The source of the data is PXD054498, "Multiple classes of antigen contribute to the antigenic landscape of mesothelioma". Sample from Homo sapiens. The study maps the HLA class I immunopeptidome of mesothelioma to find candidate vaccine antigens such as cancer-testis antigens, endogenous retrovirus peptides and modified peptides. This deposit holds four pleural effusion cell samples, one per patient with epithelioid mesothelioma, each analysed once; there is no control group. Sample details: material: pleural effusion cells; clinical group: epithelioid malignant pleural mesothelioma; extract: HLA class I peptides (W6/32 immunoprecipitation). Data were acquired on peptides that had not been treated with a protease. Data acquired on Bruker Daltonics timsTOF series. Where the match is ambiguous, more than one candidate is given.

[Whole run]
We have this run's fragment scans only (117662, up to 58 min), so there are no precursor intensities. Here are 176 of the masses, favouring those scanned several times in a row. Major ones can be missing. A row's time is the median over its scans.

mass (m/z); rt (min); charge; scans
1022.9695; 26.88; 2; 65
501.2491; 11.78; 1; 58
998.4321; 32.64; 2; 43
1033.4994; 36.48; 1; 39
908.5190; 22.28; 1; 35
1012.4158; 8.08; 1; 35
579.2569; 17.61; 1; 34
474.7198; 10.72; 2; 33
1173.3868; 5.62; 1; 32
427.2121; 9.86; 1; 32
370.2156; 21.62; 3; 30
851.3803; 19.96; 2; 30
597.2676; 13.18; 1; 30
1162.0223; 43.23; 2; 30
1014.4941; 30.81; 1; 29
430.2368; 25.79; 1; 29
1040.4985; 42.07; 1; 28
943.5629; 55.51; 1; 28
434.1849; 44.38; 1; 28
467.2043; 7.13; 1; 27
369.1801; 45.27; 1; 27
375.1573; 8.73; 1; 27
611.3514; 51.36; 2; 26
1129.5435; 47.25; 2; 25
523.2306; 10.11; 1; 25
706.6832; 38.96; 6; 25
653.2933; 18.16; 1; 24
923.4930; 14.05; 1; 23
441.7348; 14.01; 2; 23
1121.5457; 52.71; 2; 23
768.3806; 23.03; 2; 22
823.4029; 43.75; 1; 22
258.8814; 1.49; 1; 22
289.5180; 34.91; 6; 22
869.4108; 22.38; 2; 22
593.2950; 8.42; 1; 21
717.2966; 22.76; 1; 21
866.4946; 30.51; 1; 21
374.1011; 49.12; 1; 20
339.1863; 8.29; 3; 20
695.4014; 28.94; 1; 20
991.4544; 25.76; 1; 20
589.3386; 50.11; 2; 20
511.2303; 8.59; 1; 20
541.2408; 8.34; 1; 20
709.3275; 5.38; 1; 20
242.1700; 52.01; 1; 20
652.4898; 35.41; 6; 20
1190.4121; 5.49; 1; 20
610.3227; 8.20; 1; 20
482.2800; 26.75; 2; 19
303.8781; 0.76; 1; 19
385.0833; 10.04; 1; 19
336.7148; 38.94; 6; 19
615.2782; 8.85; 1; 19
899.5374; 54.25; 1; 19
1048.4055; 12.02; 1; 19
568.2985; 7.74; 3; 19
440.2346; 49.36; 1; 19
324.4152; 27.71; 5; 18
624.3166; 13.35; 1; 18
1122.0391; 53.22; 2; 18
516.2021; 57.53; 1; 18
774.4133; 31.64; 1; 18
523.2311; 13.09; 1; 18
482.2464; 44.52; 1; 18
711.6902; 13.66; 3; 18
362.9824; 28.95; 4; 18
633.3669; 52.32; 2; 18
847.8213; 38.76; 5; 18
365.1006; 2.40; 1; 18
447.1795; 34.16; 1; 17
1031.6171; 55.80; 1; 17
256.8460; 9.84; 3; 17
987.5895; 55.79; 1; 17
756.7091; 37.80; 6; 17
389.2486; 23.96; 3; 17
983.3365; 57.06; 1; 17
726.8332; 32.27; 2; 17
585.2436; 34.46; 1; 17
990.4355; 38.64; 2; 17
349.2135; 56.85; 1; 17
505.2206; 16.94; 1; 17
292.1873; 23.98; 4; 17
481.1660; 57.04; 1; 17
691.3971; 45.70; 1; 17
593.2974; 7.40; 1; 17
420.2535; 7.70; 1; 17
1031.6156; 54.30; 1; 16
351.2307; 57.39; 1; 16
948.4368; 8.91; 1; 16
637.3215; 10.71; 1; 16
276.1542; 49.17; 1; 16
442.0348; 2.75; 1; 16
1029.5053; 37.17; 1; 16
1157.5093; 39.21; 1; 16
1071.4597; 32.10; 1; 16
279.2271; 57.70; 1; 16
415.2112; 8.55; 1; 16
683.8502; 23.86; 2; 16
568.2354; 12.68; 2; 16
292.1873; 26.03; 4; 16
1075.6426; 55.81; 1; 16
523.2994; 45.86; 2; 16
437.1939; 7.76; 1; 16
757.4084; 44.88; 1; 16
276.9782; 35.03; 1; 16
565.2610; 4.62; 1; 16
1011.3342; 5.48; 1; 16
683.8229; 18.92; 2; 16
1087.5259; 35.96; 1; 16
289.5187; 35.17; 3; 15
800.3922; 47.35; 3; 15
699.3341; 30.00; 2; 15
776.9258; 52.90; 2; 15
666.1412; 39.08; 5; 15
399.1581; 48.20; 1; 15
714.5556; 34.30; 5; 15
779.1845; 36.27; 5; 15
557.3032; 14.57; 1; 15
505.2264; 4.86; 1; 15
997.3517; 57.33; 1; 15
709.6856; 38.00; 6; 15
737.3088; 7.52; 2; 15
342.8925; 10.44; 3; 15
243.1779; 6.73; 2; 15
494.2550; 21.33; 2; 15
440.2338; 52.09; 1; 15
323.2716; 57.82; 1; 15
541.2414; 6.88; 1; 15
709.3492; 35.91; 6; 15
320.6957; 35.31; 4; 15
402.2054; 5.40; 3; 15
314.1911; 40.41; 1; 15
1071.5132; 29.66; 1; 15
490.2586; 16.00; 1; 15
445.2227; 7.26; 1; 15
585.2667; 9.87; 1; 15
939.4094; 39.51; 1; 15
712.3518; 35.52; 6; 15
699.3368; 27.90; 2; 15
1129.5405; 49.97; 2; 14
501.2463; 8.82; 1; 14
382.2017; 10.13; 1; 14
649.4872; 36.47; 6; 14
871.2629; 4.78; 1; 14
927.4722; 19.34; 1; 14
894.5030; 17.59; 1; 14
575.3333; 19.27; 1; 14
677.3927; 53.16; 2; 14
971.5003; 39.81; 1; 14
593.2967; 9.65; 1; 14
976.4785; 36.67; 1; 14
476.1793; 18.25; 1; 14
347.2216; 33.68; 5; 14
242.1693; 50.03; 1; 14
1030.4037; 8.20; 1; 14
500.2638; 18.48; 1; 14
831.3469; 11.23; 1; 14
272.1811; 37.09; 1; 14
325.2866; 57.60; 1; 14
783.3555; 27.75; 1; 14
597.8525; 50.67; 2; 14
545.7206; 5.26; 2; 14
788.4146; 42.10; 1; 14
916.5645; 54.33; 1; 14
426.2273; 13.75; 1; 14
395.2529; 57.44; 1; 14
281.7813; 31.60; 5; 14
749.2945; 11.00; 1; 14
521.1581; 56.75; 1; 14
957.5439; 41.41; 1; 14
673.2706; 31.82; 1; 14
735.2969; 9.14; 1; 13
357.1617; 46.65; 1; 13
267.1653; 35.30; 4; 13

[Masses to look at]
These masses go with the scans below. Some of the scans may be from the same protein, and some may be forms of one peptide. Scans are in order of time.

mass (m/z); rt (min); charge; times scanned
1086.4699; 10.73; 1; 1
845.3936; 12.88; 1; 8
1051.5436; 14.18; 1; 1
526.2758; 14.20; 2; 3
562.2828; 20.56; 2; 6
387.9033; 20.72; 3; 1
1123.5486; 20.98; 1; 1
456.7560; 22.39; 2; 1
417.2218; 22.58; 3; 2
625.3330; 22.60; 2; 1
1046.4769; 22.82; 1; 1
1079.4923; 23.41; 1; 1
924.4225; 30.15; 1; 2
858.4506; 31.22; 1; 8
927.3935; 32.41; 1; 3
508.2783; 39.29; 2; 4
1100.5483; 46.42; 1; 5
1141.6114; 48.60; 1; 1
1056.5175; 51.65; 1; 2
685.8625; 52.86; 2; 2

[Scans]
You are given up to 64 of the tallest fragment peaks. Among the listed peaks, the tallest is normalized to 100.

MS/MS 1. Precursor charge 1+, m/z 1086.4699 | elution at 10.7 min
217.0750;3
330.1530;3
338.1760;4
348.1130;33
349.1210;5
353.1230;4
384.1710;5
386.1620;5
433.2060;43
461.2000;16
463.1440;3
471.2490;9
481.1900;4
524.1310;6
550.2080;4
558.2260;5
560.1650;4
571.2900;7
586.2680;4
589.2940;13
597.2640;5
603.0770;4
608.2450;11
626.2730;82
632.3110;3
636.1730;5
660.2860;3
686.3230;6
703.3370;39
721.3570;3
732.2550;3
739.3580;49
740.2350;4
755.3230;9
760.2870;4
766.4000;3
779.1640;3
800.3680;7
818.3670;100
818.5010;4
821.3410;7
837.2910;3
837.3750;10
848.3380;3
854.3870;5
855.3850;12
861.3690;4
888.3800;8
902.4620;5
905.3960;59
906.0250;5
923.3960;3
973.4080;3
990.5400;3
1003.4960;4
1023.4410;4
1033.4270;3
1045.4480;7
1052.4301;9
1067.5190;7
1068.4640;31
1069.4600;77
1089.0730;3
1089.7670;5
Candidates:
1) MTDIKNDSY (firm, 99%)
From: Membrane progestin receptor gamma (PAQR5, Q9NXK6)
Ions assigned: b7 = 818.37, y5 = 626.27, precursor-NH3 = 1069.46, b8 = 905.40, y6 = 739.36, a4 = 433.21, b6 = 703.34, b3 = 348.11, precursor-H2O = 1068.46, b4 = 461.20, b5 = 589.29, internal-DIKN = 471.25, b8-NH3 = 888.38, b7-H2O = 800.37, b5-H2O = 571.29, b6-NH3 = 686.32, y7 = 854.39, b3 isotope = 349.12, y6-H2O = 721.36

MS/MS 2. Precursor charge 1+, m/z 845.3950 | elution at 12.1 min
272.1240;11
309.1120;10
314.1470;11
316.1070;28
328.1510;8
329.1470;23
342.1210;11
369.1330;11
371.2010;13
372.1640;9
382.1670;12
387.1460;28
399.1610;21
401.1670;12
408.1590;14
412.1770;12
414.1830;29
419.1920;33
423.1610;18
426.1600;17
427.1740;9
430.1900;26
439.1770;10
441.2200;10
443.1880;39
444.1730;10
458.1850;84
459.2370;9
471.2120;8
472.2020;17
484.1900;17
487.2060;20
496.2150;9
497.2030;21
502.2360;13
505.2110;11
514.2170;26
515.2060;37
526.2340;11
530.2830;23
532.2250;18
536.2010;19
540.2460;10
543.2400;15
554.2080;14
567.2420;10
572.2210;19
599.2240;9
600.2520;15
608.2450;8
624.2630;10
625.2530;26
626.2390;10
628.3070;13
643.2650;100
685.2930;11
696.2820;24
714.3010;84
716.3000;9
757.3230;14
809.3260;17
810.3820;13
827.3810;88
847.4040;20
Candidates:
1) AEDAAGQAL (good, 95%)
2) AEGEGQAAL (speculative, 5%)
From: Laminin subunit alpha-5 (LAMA5, O15230)
Ions assigned (top candidate): b7 = 643.27, precursor-H2O = 827.38, b5 = 458.19, b8 = 714.30, b6 = 515.21, b3 = 316.11, b4 = 387.15, a5 = 430.19, b7-H2O = 625.25, b8-H2O = 696.28, y6 = 530.28, b6-H2O = 497.20, a6 = 487.21, y8-NH3 = 757.32, b4-H2O = 369.13, b7-NH3 = 626.24
Another precursor seems to contribute: AEAAEAGNL (1+), giving b3 = 272.12, b5 = 472.20, b6 = 543.24, b7 = 600.25

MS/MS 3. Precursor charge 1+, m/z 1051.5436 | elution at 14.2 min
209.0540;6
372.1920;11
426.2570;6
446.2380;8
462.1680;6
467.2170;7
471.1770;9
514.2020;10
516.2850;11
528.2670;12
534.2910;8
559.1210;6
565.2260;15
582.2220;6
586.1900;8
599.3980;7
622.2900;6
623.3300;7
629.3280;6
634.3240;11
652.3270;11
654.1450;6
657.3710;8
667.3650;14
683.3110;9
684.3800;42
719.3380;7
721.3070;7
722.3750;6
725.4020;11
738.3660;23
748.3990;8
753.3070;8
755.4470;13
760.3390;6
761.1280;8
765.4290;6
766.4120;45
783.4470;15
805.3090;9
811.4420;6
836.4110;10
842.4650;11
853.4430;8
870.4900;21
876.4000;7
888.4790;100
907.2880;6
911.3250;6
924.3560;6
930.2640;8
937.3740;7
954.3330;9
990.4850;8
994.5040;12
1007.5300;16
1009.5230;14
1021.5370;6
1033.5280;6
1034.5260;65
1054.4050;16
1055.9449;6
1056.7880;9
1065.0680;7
Candidates:
1) ATNLQRVSY (firm, 99%)
From: ATP-dependent RNA helicase DDX42 (DDX42, Q86XP3)
Ions assigned: precursor-NH3 = 1034.53, b7-NH3 = 766.41, b6 = 684.38, b8 = 870.49, b7 = 783.45, b6-NH3 = 667.37, a7 = 755.45, b5 = 528.27, y5-H2O = 634.32, y5 = 652.33, y6-NH3 = 748.40, b8-NH3 = 853.44, y6 = 765.43, precursor-H2O = 1033.53

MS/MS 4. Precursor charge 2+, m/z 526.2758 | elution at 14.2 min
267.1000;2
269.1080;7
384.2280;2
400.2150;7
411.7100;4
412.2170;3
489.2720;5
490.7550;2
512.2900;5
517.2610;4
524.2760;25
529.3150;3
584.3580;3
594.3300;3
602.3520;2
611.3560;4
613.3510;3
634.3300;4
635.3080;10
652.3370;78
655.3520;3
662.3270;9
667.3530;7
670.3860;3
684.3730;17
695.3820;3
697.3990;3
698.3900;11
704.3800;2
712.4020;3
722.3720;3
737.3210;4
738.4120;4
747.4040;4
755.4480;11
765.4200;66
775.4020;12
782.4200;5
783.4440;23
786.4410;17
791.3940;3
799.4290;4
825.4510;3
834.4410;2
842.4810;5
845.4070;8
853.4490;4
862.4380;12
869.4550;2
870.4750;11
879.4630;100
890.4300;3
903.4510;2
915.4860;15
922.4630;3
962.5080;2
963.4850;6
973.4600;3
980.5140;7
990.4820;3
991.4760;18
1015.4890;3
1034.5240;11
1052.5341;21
Same neutral mass as scan 3, at another charge and at about the same time. Shared peaks include scan 3's b6, b7, b8, y5 and y6.
Candidates:
1) ATNLQRVSY (firm, 99%)
From: ATP-dependent RNA helicase DDX42 (DDX42, Q86XP3)
Ions assigned: y7 = 879.46, y5 = 652.34, y6 = 765.42, y4 = 524.28, b7 = 783.44, b6 = 684.37, y7-NH3 = 862.44, a7 = 755.45, b8 = 870.48, y5-NH3 = 635.31, b4 = 400.22, b6-NH3 = 667.35, y8 = 980.51, y2 = 269.11, y8-NH3 = 963.49, internal-NLQR = 512.29, a8 = 842.48, y6-H2O = 747.40, b8-NH3 = 853.45, precursor-H2O 2+ = 517.26, y5-H2O = 634.33, y8 2+ = 490.76, y8-H2O = 962.51, internal-QRV = 384.23

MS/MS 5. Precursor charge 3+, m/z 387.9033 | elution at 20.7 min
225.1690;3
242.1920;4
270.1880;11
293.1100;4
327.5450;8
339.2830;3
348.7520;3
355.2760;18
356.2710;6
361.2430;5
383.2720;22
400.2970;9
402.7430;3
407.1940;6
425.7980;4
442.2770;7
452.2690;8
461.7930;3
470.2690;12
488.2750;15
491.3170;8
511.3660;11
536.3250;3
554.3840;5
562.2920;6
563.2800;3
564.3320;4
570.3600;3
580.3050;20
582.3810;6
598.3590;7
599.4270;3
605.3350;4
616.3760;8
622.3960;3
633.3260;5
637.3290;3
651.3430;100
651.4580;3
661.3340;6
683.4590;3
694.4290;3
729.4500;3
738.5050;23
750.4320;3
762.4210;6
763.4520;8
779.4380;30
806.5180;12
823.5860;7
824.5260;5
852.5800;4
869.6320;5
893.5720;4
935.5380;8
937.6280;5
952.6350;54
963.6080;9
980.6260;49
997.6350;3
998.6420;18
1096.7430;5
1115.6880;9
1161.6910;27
Candidates:
1) RILKARLEY (firm, 99%)
From: General transcription and DNA repair factor IIH helicase subunit XPD (ERCC2, P18074)
Ions assigned: y5 = 651.34, a8 = 952.64, b8 = 980.63, y6 = 779.44, precursor = 1161.69, b6 = 738.51, b3 = 383.27, y4 = 580.31, a3 = 355.28, internal-ARLE = 470.27, b4 = 511.37, b2 = 270.19, b8-NH3 = 963.61, y4-H2O = 562.29, y6-NH3 = 762.42, y5-H2O = 633.33, b6-NH3 2+ = 361.24, y2-H2O = 293.11, a2 = 242.19, y4-NH3 = 563.28

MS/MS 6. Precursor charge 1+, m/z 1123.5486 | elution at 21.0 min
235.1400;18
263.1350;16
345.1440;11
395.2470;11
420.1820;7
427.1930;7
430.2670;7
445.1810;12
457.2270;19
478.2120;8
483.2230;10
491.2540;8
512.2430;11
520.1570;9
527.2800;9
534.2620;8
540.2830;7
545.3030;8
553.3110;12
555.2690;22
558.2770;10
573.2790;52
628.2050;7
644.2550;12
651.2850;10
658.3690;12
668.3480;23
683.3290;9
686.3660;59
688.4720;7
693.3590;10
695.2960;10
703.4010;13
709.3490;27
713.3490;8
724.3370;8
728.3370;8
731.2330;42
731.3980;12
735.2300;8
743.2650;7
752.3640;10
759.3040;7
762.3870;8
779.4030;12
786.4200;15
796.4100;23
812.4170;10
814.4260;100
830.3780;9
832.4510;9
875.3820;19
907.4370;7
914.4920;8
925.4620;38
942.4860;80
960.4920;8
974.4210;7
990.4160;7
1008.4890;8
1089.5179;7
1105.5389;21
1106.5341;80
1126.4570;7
Candidates:
1) KTDLDLQQY (firm, 99%)
From: Volume-regulated anion channel subunit LRRC8C (LRRC8C, Q8TDW0)
Ions assigned: b7 = 814.43, b8 = 942.49, precursor-NH3 = 1106.53, b6 = 686.37, b5 = 573.28, b8-NH3 = 925.46, b7-H2O = 796.41, b6-H2O = 668.35, b5-H2O = 555.27, precursor-H2O = 1105.54, internal-DLDL = 457.23, a7 = 786.42, a6 = 658.37, y6 = 779.40, y4-NH3 = 534.26, a8 = 914.49, y3-H2O = 420.18

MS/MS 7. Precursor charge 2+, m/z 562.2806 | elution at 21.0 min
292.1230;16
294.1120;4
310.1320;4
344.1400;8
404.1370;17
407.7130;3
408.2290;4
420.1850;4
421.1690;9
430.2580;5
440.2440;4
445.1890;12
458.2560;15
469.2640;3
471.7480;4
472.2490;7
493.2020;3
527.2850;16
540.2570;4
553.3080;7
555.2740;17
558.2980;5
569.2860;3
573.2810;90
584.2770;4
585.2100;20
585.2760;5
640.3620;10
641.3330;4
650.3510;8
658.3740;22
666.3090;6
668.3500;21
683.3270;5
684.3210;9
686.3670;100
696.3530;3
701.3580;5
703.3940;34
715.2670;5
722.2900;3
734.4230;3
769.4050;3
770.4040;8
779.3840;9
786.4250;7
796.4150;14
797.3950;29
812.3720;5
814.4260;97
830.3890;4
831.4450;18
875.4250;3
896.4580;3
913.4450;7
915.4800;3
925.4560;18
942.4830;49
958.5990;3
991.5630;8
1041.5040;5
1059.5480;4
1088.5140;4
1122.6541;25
The same neutral mass as scan 6, in a different charge state and at about the same time. The peaks in common include scan 6's b5, b6, b7 and b8.
Candidates:
1) KTDLDLQQY (firm, 99%)
From: Volume-regulated anion channel subunit LRRC8C (LRRC8C, Q8TDW0)
Ions assigned: b6 = 686.37, b7 = 814.43, b5 = 573.28, b8 = 942.48, b7-NH3 = 797.40, a6 = 658.37, b6-H2O = 668.35, b8-NH3 = 925.46, b5-H2O = 555.27, y2-H2O = 292.12, b4 = 458.26, b7-H2O = 796.42, internal-TDLD = 445.19, y3-NH3 = 421.17, y6 = 779.38, internal-DLD = 344.14, a7 = 786.43, y5 = 666.31, a4 = 430.26, b4-H2O = 440.24, y2 = 310.13, b8 2+ = 471.75, y3-H2O = 420.19, b7 2+ = 407.71

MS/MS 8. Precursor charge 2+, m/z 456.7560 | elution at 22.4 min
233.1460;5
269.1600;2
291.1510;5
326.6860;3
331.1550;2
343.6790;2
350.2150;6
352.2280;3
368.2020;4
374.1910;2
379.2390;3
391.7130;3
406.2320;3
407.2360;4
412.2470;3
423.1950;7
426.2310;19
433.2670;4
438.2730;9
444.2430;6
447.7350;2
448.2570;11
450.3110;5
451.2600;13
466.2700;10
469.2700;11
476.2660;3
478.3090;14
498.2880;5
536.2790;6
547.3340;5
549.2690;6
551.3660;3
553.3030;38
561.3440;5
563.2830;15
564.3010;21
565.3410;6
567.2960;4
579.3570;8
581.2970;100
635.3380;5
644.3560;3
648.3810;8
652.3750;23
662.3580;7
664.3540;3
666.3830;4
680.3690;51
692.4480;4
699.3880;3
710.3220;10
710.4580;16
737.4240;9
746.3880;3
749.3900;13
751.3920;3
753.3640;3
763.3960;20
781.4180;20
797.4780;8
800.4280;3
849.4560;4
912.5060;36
Candidates:
1) DSKLHVTL (firm, 98%)
From: Plexin-B2 (PLXNB2, O15031)
Ions assigned: b5 = 581.30, b6 = 680.37, a5 = 553.30, precursor = 912.51, a6 = 652.38, b7 = 781.42, b7-H2O = 763.40, b4-H2O = 426.23, y6 = 710.46, b5-H2O = 563.28, internal-KLHV = 478.31, y4-H2O = 451.26, y4 = 469.27, precursor-NH3 2+ = 448.26, internal-SKLH = 466.27, y7 = 797.48, b6-H2O = 662.36, internal-LHV = 350.22, b4 = 444.24, b5 2+ = 291.15, y2 = 233.15, y6-H2O = 692.45, internal-KLH = 379.24, b3 = 331.16

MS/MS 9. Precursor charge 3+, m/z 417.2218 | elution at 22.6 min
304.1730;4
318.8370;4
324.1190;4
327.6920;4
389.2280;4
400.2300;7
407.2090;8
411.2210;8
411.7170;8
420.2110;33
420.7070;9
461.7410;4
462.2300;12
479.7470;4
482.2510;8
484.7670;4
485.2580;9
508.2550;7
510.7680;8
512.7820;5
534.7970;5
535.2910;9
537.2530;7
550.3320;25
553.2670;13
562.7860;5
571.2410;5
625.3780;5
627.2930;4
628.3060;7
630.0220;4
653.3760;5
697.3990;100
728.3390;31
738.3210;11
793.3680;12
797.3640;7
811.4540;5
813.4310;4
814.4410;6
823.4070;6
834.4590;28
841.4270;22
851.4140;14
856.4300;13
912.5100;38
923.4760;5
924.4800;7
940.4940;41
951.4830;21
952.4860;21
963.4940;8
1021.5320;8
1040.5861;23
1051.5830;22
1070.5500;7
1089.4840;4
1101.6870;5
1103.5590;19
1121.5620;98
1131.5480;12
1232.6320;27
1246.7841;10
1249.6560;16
Candidates:
1) KTGEHFRLVY (firm, 99%)
From: Small ribosomal subunit protein eS4, Y isoform 1 (RPS4Y1, P22090) (or a close relative)
Ions assigned: y5 = 697.40, y9 = 1121.56, b7-NH3 2+ = 420.21, y6 = 834.46, y4 = 550.33, b9-NH3 = 1051.58, b8-NH3 = 952.49, b8-H2O = 951.48, y9-H2O = 1103.56, precursor = 1249.66, b7 = 856.43, b5 = 553.27, b8 2+ = 485.26, b7-NH3 2+ isotope = 420.71, y7 = 963.49, precursor-H2O 3+ = 411.22, y8 2+ = 510.77, y7 2+ = 482.25, b9 2+ = 534.80, internal-FR = 304.17

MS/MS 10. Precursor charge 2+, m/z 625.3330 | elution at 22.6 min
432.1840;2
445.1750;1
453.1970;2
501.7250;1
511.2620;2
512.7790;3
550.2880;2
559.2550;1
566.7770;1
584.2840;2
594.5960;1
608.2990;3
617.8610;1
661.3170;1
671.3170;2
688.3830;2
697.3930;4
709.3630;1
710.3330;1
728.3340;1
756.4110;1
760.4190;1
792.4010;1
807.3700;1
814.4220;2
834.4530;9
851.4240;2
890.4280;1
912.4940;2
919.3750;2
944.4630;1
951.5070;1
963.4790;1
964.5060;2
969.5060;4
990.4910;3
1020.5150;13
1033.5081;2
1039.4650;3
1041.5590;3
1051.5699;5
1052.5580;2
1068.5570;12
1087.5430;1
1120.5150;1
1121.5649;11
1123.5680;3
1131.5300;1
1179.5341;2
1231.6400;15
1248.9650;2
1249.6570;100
Same neutral mass as scan 9, in a different charge state and at about the same time. Shared peaks include scan 9's y5, y6, y7 and y9.
Candidates:
1) KTGEHFRLVY (firm, 99%)
From: Small ribosomal subunit protein eS4, Y isoform 1 (RPS4Y1, P22090) (or a close relative)
Ions assigned: precursor = 1249.66, y8 = 1020.52, b9 = 1068.56, y9 = 1121.56, y6 = 834.45, b9-NH3 = 1051.57, b8 = 969.51, y5 = 697.39, b9-NH3 isotope = 1052.56, b8-H2O = 951.51, y7 = 963.48

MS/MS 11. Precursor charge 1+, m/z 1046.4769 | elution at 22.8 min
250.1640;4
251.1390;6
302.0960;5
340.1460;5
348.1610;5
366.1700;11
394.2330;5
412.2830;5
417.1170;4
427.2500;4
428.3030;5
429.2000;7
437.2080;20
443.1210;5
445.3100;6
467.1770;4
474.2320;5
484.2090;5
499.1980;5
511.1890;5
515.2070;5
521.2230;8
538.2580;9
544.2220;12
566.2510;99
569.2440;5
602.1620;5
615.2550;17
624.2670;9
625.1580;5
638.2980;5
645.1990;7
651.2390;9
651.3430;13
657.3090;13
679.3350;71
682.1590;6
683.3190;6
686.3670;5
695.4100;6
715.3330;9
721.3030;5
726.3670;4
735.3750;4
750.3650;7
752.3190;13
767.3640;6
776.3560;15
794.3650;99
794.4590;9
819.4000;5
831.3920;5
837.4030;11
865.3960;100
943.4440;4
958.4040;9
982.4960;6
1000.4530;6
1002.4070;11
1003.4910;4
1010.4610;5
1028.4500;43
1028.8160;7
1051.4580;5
Candidates:
1) HLDAELDAY (firm, 99%)
From: Chromatin target of PRMT1 protein (CHTOP, Q9Y3Y2)
Ions assigned: b8 = 865.40, b5 = 566.25, b7 = 794.37, b6 = 679.34, precursor-H2O = 1028.45, b4 = 437.21, b7-H2O = 776.36, a6 = 651.34, b3 = 366.17, a8 = 837.40, a5 = 538.26, internal-LDAE = 429.20

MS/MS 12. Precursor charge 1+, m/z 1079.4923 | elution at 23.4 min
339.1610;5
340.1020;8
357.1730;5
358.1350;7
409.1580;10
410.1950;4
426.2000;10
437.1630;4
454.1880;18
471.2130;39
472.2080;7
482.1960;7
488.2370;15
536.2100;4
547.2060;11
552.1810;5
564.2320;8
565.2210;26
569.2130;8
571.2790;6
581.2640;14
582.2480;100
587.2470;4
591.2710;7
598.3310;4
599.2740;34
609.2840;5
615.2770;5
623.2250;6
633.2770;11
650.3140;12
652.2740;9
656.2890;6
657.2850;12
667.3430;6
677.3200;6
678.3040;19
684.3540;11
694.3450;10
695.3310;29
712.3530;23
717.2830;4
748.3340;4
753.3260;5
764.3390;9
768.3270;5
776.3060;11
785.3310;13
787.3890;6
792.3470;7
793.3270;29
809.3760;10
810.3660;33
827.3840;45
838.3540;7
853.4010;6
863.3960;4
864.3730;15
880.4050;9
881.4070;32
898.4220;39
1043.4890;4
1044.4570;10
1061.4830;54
Candidates:
1) QLDNQLDAY (firm, 99%)
From: Chromatin target of PRMT1 protein (CHTOP, Q9Y3Y2)
Ions assigned: b5-NH3 = 582.25, precursor-H2O = 1061.48, b7 = 827.38, b4 = 471.21, b8 = 898.42, b5 = 599.27, b7-NH3 = 810.37, b6-NH3 = 695.33, b6 = 712.35, b4-NH3 = 454.19, b5-H2O = 581.26, a6 = 684.35, b6-H2O = 694.35, b7-H2O = 809.38, b8-H2O = 880.41, y7 = 838.35, y5-H2O = 591.27, internal-DNQ = 358.14, b4 isotope = 472.21, a5 = 571.28, y5 = 609.28, b3 = 357.17

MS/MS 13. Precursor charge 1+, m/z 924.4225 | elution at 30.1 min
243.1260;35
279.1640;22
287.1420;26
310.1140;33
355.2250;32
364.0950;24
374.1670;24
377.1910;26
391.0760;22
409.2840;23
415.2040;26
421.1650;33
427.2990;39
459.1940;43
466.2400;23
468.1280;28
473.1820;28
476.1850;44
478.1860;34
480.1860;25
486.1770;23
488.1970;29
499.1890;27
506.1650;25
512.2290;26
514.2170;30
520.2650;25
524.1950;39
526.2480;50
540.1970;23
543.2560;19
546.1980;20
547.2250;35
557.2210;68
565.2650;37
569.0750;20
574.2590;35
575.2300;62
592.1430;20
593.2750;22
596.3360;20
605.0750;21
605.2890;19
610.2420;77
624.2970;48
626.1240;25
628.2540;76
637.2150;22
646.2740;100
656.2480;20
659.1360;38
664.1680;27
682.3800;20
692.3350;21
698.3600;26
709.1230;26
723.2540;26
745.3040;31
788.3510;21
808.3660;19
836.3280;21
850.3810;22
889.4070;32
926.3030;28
Candidates:
1) TEAADSAFL (good, 90%)
From: Rab proteins geranylgeranyltransferase component A 1 (CHM, P24386)
Ions assigned: b7 = 646.27, b7-H2O = 628.25, b6-H2O = 557.22, b6 = 575.23, b5 = 488.20, y2 = 279.16, y6-H2O = 605.29

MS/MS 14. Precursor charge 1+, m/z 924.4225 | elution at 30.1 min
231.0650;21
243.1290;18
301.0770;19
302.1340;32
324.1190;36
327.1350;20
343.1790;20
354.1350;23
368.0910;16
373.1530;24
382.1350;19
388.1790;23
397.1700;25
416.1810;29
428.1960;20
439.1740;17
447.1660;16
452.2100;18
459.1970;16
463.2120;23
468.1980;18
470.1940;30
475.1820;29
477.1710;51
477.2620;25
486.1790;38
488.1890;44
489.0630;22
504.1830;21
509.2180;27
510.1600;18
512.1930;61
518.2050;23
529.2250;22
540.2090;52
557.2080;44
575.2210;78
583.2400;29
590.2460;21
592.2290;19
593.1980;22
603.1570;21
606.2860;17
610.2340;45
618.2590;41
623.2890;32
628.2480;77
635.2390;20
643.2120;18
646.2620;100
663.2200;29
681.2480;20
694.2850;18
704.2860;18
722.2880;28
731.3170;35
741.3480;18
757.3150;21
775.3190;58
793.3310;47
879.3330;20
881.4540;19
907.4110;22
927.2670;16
The same precursor as scan 13 and at about the same time. Recurring here: that scan's b5, b6 and b7.
Candidates:
1) TEAADSAFL (firm, 99%)
From: Rab proteins geranylgeranyltransferase component A 1 (CHM, P24386)
Ions assigned: b7 = 646.26, b6 = 575.22, b7-H2O = 628.25, b8-H2O = 775.32, b8 = 793.33, b5 = 488.19, b6-H2O = 557.21, a7 = 618.26, b3 = 302.13, y6 = 623.29, b5-H2O = 470.19, b4 = 373.15, precursor-NH3 = 907.41

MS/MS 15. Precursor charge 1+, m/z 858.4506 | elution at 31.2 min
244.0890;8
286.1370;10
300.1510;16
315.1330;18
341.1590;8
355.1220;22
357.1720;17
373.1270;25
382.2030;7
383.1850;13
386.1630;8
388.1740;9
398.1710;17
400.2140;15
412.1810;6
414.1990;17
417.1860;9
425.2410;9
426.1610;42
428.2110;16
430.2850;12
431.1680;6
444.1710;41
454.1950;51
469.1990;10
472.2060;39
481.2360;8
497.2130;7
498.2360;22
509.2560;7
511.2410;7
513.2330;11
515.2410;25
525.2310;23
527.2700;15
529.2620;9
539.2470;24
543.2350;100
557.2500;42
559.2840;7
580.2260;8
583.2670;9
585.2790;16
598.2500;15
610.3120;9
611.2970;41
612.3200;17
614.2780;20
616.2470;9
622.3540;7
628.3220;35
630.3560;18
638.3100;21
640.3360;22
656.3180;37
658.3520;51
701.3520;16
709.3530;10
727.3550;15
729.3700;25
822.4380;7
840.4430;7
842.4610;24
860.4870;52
Candidates:
1) VEAGDAIAL (fair, 75%)
2) VEAQEVAL (speculative, 20%)
From: Small integral membrane protein 30 (SMIM30, A4D0T7), if the peptide is right
Ions assigned (top candidate): b6 = 543.24, b5-H2O = 454.20, b5 = 472.21, b7 = 656.32, a7 = 628.32, internal-EAGD = 373.13, a6 = 515.24, b6-H2O = 525.23, b7-H2O = 638.31, b4 = 357.17, y7-H2O = 612.32, b3 = 300.15, b8 = 727.36, b8-H2O = 709.35, internal-AGD = 244.09, precursor-H2O = 840.44

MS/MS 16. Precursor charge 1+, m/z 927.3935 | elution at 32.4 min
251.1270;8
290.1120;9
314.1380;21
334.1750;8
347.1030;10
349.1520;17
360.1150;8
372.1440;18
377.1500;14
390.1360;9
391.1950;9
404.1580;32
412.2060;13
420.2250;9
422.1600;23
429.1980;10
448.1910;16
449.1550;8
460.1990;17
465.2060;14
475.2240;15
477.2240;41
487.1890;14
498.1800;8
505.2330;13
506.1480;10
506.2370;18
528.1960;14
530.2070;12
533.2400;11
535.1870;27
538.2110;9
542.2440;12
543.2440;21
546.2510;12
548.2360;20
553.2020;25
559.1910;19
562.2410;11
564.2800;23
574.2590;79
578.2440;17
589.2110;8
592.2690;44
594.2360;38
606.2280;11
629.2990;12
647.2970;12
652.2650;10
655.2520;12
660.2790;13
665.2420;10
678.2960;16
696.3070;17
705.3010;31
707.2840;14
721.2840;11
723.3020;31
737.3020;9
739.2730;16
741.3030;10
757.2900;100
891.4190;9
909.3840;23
Candidates:
1) AVYGGGSMW (firm, 99%)
From: ATP-dependent RNA helicase DDX42 (DDX42, Q86XP3)
Ions assigned: y7 = 757.29, b7-H2O = 574.26, b7 = 592.27, y6 = 594.24, b8-H2O = 705.30, b8 = 723.30, precursor-H2O = 909.38, a7 = 564.28, y7-H2O = 739.27, b6 = 505.23, b4 = 391.20, b3 = 334.18

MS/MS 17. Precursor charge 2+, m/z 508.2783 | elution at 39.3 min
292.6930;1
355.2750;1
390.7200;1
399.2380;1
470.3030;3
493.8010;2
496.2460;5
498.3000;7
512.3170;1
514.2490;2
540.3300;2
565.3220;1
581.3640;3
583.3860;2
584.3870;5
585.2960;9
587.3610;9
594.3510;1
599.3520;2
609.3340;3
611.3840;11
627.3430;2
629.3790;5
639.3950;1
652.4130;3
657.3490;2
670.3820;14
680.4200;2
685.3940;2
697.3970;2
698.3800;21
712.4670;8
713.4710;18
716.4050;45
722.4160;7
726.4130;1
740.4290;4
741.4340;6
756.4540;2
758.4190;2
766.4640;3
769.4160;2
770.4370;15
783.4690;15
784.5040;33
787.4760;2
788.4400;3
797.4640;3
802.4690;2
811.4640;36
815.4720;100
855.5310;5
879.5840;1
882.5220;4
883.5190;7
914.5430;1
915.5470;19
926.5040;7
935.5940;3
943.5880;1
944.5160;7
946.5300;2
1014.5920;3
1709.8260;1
Candidates:
1) AEVERLLW (firm, 99%)
From: Laminin subunit alpha-5 (LAMA5, O15230)
Ions assigned: y6 = 815.47, y5 = 716.41, b7 = 811.46, b6 = 698.38, a7 = 783.47, a6 = 670.38, b5 = 585.30, y4 = 587.36, y7 = 944.52, y7-H2O = 926.50, internal-VERL = 498.30, y6-H2O = 797.46, y6-H2O 2+ = 399.24, internal-ERLL = 512.32

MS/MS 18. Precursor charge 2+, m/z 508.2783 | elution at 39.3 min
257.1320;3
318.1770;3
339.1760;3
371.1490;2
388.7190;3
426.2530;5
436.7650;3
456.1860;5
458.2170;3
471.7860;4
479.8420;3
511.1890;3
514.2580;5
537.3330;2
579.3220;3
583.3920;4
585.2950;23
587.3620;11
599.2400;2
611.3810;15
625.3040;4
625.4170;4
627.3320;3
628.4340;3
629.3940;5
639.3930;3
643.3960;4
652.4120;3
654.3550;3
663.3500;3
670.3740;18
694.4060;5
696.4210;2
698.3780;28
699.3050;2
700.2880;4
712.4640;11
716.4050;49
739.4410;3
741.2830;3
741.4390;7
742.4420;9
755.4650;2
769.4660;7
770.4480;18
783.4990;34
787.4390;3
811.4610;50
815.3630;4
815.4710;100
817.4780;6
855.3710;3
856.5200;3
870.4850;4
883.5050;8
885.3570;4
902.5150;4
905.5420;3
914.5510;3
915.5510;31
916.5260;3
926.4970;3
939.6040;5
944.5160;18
The same precursor as scan 17 and at about the same time. The peaks in common include that scan's b5, b6, b7, y4, y5, y6 and y7.
Candidates:
1) AEVERLLW (firm, 99%)
From: Laminin subunit alpha-5 (LAMA5, O15230)
Ions assigned: y6 = 815.47, b7 = 811.46, y5 = 716.41, b6 = 698.38, b5 = 585.30, y7 = 944.52, a6 = 670.37, y4 = 587.36, internal-EVER = 514.26, y2 = 318.18, y7-H2O = 926.50

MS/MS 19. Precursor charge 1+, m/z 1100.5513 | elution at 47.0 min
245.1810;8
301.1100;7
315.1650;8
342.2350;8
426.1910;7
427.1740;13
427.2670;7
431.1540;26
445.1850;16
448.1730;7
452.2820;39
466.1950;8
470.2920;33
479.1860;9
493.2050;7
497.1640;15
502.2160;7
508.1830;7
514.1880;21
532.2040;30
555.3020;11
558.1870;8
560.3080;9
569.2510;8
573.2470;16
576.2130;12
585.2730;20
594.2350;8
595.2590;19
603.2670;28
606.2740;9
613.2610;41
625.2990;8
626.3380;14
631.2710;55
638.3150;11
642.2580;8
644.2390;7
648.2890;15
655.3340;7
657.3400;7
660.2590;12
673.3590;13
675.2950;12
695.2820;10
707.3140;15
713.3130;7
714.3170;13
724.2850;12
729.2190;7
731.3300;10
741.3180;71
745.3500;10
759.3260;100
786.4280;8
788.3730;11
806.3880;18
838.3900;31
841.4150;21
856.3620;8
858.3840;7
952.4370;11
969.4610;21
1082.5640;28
Candidates:
1) WEDTVQPLL (firm, 98%)
From: Condensin-2 complex subunit H2 (NCAPH2, Q6IBW4)
Ions assigned: b6 = 759.33, b6-H2O = 741.32, b5 = 631.27, b5-H2O = 613.26, y4-H2O = 452.28, y4 = 470.29, b7-H2O = 838.39, b4 = 532.20, precursor-H2O = 1082.56, a5 = 603.27, b3 = 431.15, b4-H2O = 514.19, b8 = 969.46, internal-EDTV = 445.19, b8-NH3 = 952.44, a6 = 731.33, b7 = 856.36, y3 = 342.24, y2 = 245.18

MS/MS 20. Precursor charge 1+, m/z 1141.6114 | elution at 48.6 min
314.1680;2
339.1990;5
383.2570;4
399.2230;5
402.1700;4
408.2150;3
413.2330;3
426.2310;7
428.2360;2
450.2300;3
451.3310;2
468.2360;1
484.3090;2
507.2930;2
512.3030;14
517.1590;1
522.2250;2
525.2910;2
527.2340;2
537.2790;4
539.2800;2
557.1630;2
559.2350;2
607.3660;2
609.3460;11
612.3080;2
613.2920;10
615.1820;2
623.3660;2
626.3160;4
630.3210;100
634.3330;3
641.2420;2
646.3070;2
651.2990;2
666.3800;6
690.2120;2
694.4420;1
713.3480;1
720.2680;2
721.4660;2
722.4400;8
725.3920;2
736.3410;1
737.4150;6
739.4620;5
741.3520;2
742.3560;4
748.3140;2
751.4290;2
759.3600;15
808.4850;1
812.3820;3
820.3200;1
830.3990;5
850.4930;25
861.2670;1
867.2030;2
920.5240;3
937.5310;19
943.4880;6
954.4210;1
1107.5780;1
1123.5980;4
Candidates:
1) VVIAEPLQSW (firm, 99%)
From: Plexin-B2 (PLXNB2, O15031)
Ions assigned: y5 = 630.32, b8 = 850.49, b9 = 937.53, y6 = 759.36, b5 = 512.30, b6 = 609.35, y5-NH3 = 613.29, b7 = 722.44, internal-PLQS = 426.23, y8 = 943.49, y7 = 830.40, internal-PLQ = 339.20, precursor-H2O = 1123.60, y3-H2O = 402.17, b4 = 383.26, y7-H2O = 812.38, internal-VIAE = 413.23, a5 = 484.31, y5-H2O = 612.31, y6-H2O = 741.35, internal-IAE = 314.17, a7 = 694.44, internal-EPLQ = 468.24

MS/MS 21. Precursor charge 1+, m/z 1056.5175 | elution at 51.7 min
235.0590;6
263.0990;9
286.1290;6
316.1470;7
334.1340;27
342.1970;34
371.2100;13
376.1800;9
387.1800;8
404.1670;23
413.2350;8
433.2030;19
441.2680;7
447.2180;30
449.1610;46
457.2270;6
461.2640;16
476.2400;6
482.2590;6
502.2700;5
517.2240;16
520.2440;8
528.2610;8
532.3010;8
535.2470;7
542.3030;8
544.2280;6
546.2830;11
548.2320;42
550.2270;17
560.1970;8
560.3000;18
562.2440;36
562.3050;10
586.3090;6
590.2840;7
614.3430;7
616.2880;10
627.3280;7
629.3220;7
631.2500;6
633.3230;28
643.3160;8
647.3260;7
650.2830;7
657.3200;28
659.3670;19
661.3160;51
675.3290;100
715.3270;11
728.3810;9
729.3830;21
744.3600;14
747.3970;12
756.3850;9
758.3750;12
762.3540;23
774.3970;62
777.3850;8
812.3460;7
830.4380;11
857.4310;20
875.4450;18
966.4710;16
Candidates:
1) LLDFADVTY (firm, 99%)
From: Dermatan-sulfate epimerase (DSE, Q9UL01)
Ions assigned: b6 = 675.33, b7 = 774.40, internal-DFAD = 449.16, b3 = 342.20, internal-LDFA = 447.22, b6-H2O = 657.32, internal-DFA = 334.13, b8-H2O = 857.43, internal-FADV = 433.20, b8 = 875.45, b5 = 560.30, y6 = 715.33, internal-LDF = 376.18, b7-H2O = 756.39, a5 = 532.30, internal-ADVT = 387.18, b5-H2O = 542.30, y7-H2O = 812.35, a6 = 647.33, internal-DVT = 316.15

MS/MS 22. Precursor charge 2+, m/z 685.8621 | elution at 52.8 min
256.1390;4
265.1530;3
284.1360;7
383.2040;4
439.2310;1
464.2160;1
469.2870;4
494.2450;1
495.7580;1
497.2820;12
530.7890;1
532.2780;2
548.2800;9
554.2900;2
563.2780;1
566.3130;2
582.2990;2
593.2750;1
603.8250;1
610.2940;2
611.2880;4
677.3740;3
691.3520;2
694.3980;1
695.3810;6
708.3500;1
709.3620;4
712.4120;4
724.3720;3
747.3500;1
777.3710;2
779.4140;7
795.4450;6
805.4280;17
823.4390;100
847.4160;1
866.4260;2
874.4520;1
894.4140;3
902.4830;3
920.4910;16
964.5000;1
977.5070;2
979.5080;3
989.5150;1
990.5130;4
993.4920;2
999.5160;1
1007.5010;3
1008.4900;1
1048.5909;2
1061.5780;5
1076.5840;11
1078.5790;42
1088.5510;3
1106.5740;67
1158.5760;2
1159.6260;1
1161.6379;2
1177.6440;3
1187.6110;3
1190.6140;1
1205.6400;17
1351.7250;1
Candidates:
1) VIFHPTQPWVF (firm, 99%)
From: Ribosome biogenesis protein BOP1 (BOP1, Q14137)
Ions assigned: b7 = 823.44, b9 = 1106.57, a9 = 1078.58, b7-H2O = 805.43, b10 = 1205.64, b8 = 920.49, b4 = 497.28, y4 = 548.28, internal-PW = 284.14, b6 = 695.38, a7 = 795.45, internal-PWV = 383.20, a4 = 469.29, internal-PTQPWV = 709.36, internal-PW-CO = 256.14, b9-H2O = 1088.55, a10 = 1177.64, b8-H2O = 902.48, y2 = 265.15, b10-H2O = 1187.61, y8-H2O = 993.49, y9 = 1158.58, internal-PTQPW = 610.29, y6 = 777.37, y7 = 874.45, internal-HPTQ = 464.22

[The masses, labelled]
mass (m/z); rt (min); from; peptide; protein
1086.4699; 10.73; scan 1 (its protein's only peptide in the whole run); MTDIKNDSY; PAQR5 (rests on one peptide)
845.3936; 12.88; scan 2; AEDAAGQAL; LAMA5
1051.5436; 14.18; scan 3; ATNLQRVSY; DDX42
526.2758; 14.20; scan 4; ATNLQRVSY; DDX42
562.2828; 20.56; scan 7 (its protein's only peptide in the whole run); KTDLDLQQY; LRRC8C (rests on one peptide)
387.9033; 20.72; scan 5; RILKARLEY; ERCC2
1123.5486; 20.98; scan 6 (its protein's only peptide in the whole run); KTDLDLQQY; LRRC8C (rests on one peptide)
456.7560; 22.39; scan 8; DSKLHVTL; PLXNB2
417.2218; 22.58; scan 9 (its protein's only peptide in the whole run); KTGEHFRLVY; RPS4Y1 (or a close relative) (rests on one peptide)
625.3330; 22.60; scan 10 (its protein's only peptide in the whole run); KTGEHFRLVY; RPS4Y1 (or a close relative) (rests on one peptide)
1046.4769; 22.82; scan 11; HLDAELDAY; CHTOP
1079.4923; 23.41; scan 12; QLDNQLDAY; CHTOP
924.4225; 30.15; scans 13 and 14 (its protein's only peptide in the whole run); TEAADSAFL; CHM (rests on one peptide)
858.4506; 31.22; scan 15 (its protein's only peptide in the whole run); VEAGDAIAL (uncertain); SMIM30, if the peptide is right (rests on one peptide)
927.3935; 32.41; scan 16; AVYGGGSMW; DDX42
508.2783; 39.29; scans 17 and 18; AEVERLLW; LAMA5
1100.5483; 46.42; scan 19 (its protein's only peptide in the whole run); WEDTVQPLL; NCAPH2 (rests on one peptide)
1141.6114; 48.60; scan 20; VVIAEPLQSW; PLXNB2
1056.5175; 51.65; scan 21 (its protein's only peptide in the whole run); LLDFADVTY; DSE (rests on one peptide)
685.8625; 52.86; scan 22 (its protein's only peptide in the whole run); VIFHPTQPWVF; BOP1 (rests on one peptide)

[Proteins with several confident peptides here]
- Scans 2, 17 and 18: 2 peptides of Laminin subunit alpha-5 (LAMA5, O15230). These scans cover residues 2317-2324 and 2535-2543 of its 3695 residues.
- Scans 3, 4 and 16: 2 peptides of ATP-dependent RNA helicase DDX42 (DDX42, Q86XP3). These scans cover residues 359-367 and 395-403 of its 938 residues.
- Scans 8 and 20: 2 peptides of Plexin-B2 (PLXNB2, O15031). These scans cover residues 750-757 and 1017-1026 of its 1838 residues.
- Scans 11 and 12: 2 peptides of Chromatin target of PRMT1 protein (CHTOP, Q9Y3Y2). These scans cover residues 215-223 and 230-238 of its 248 residues.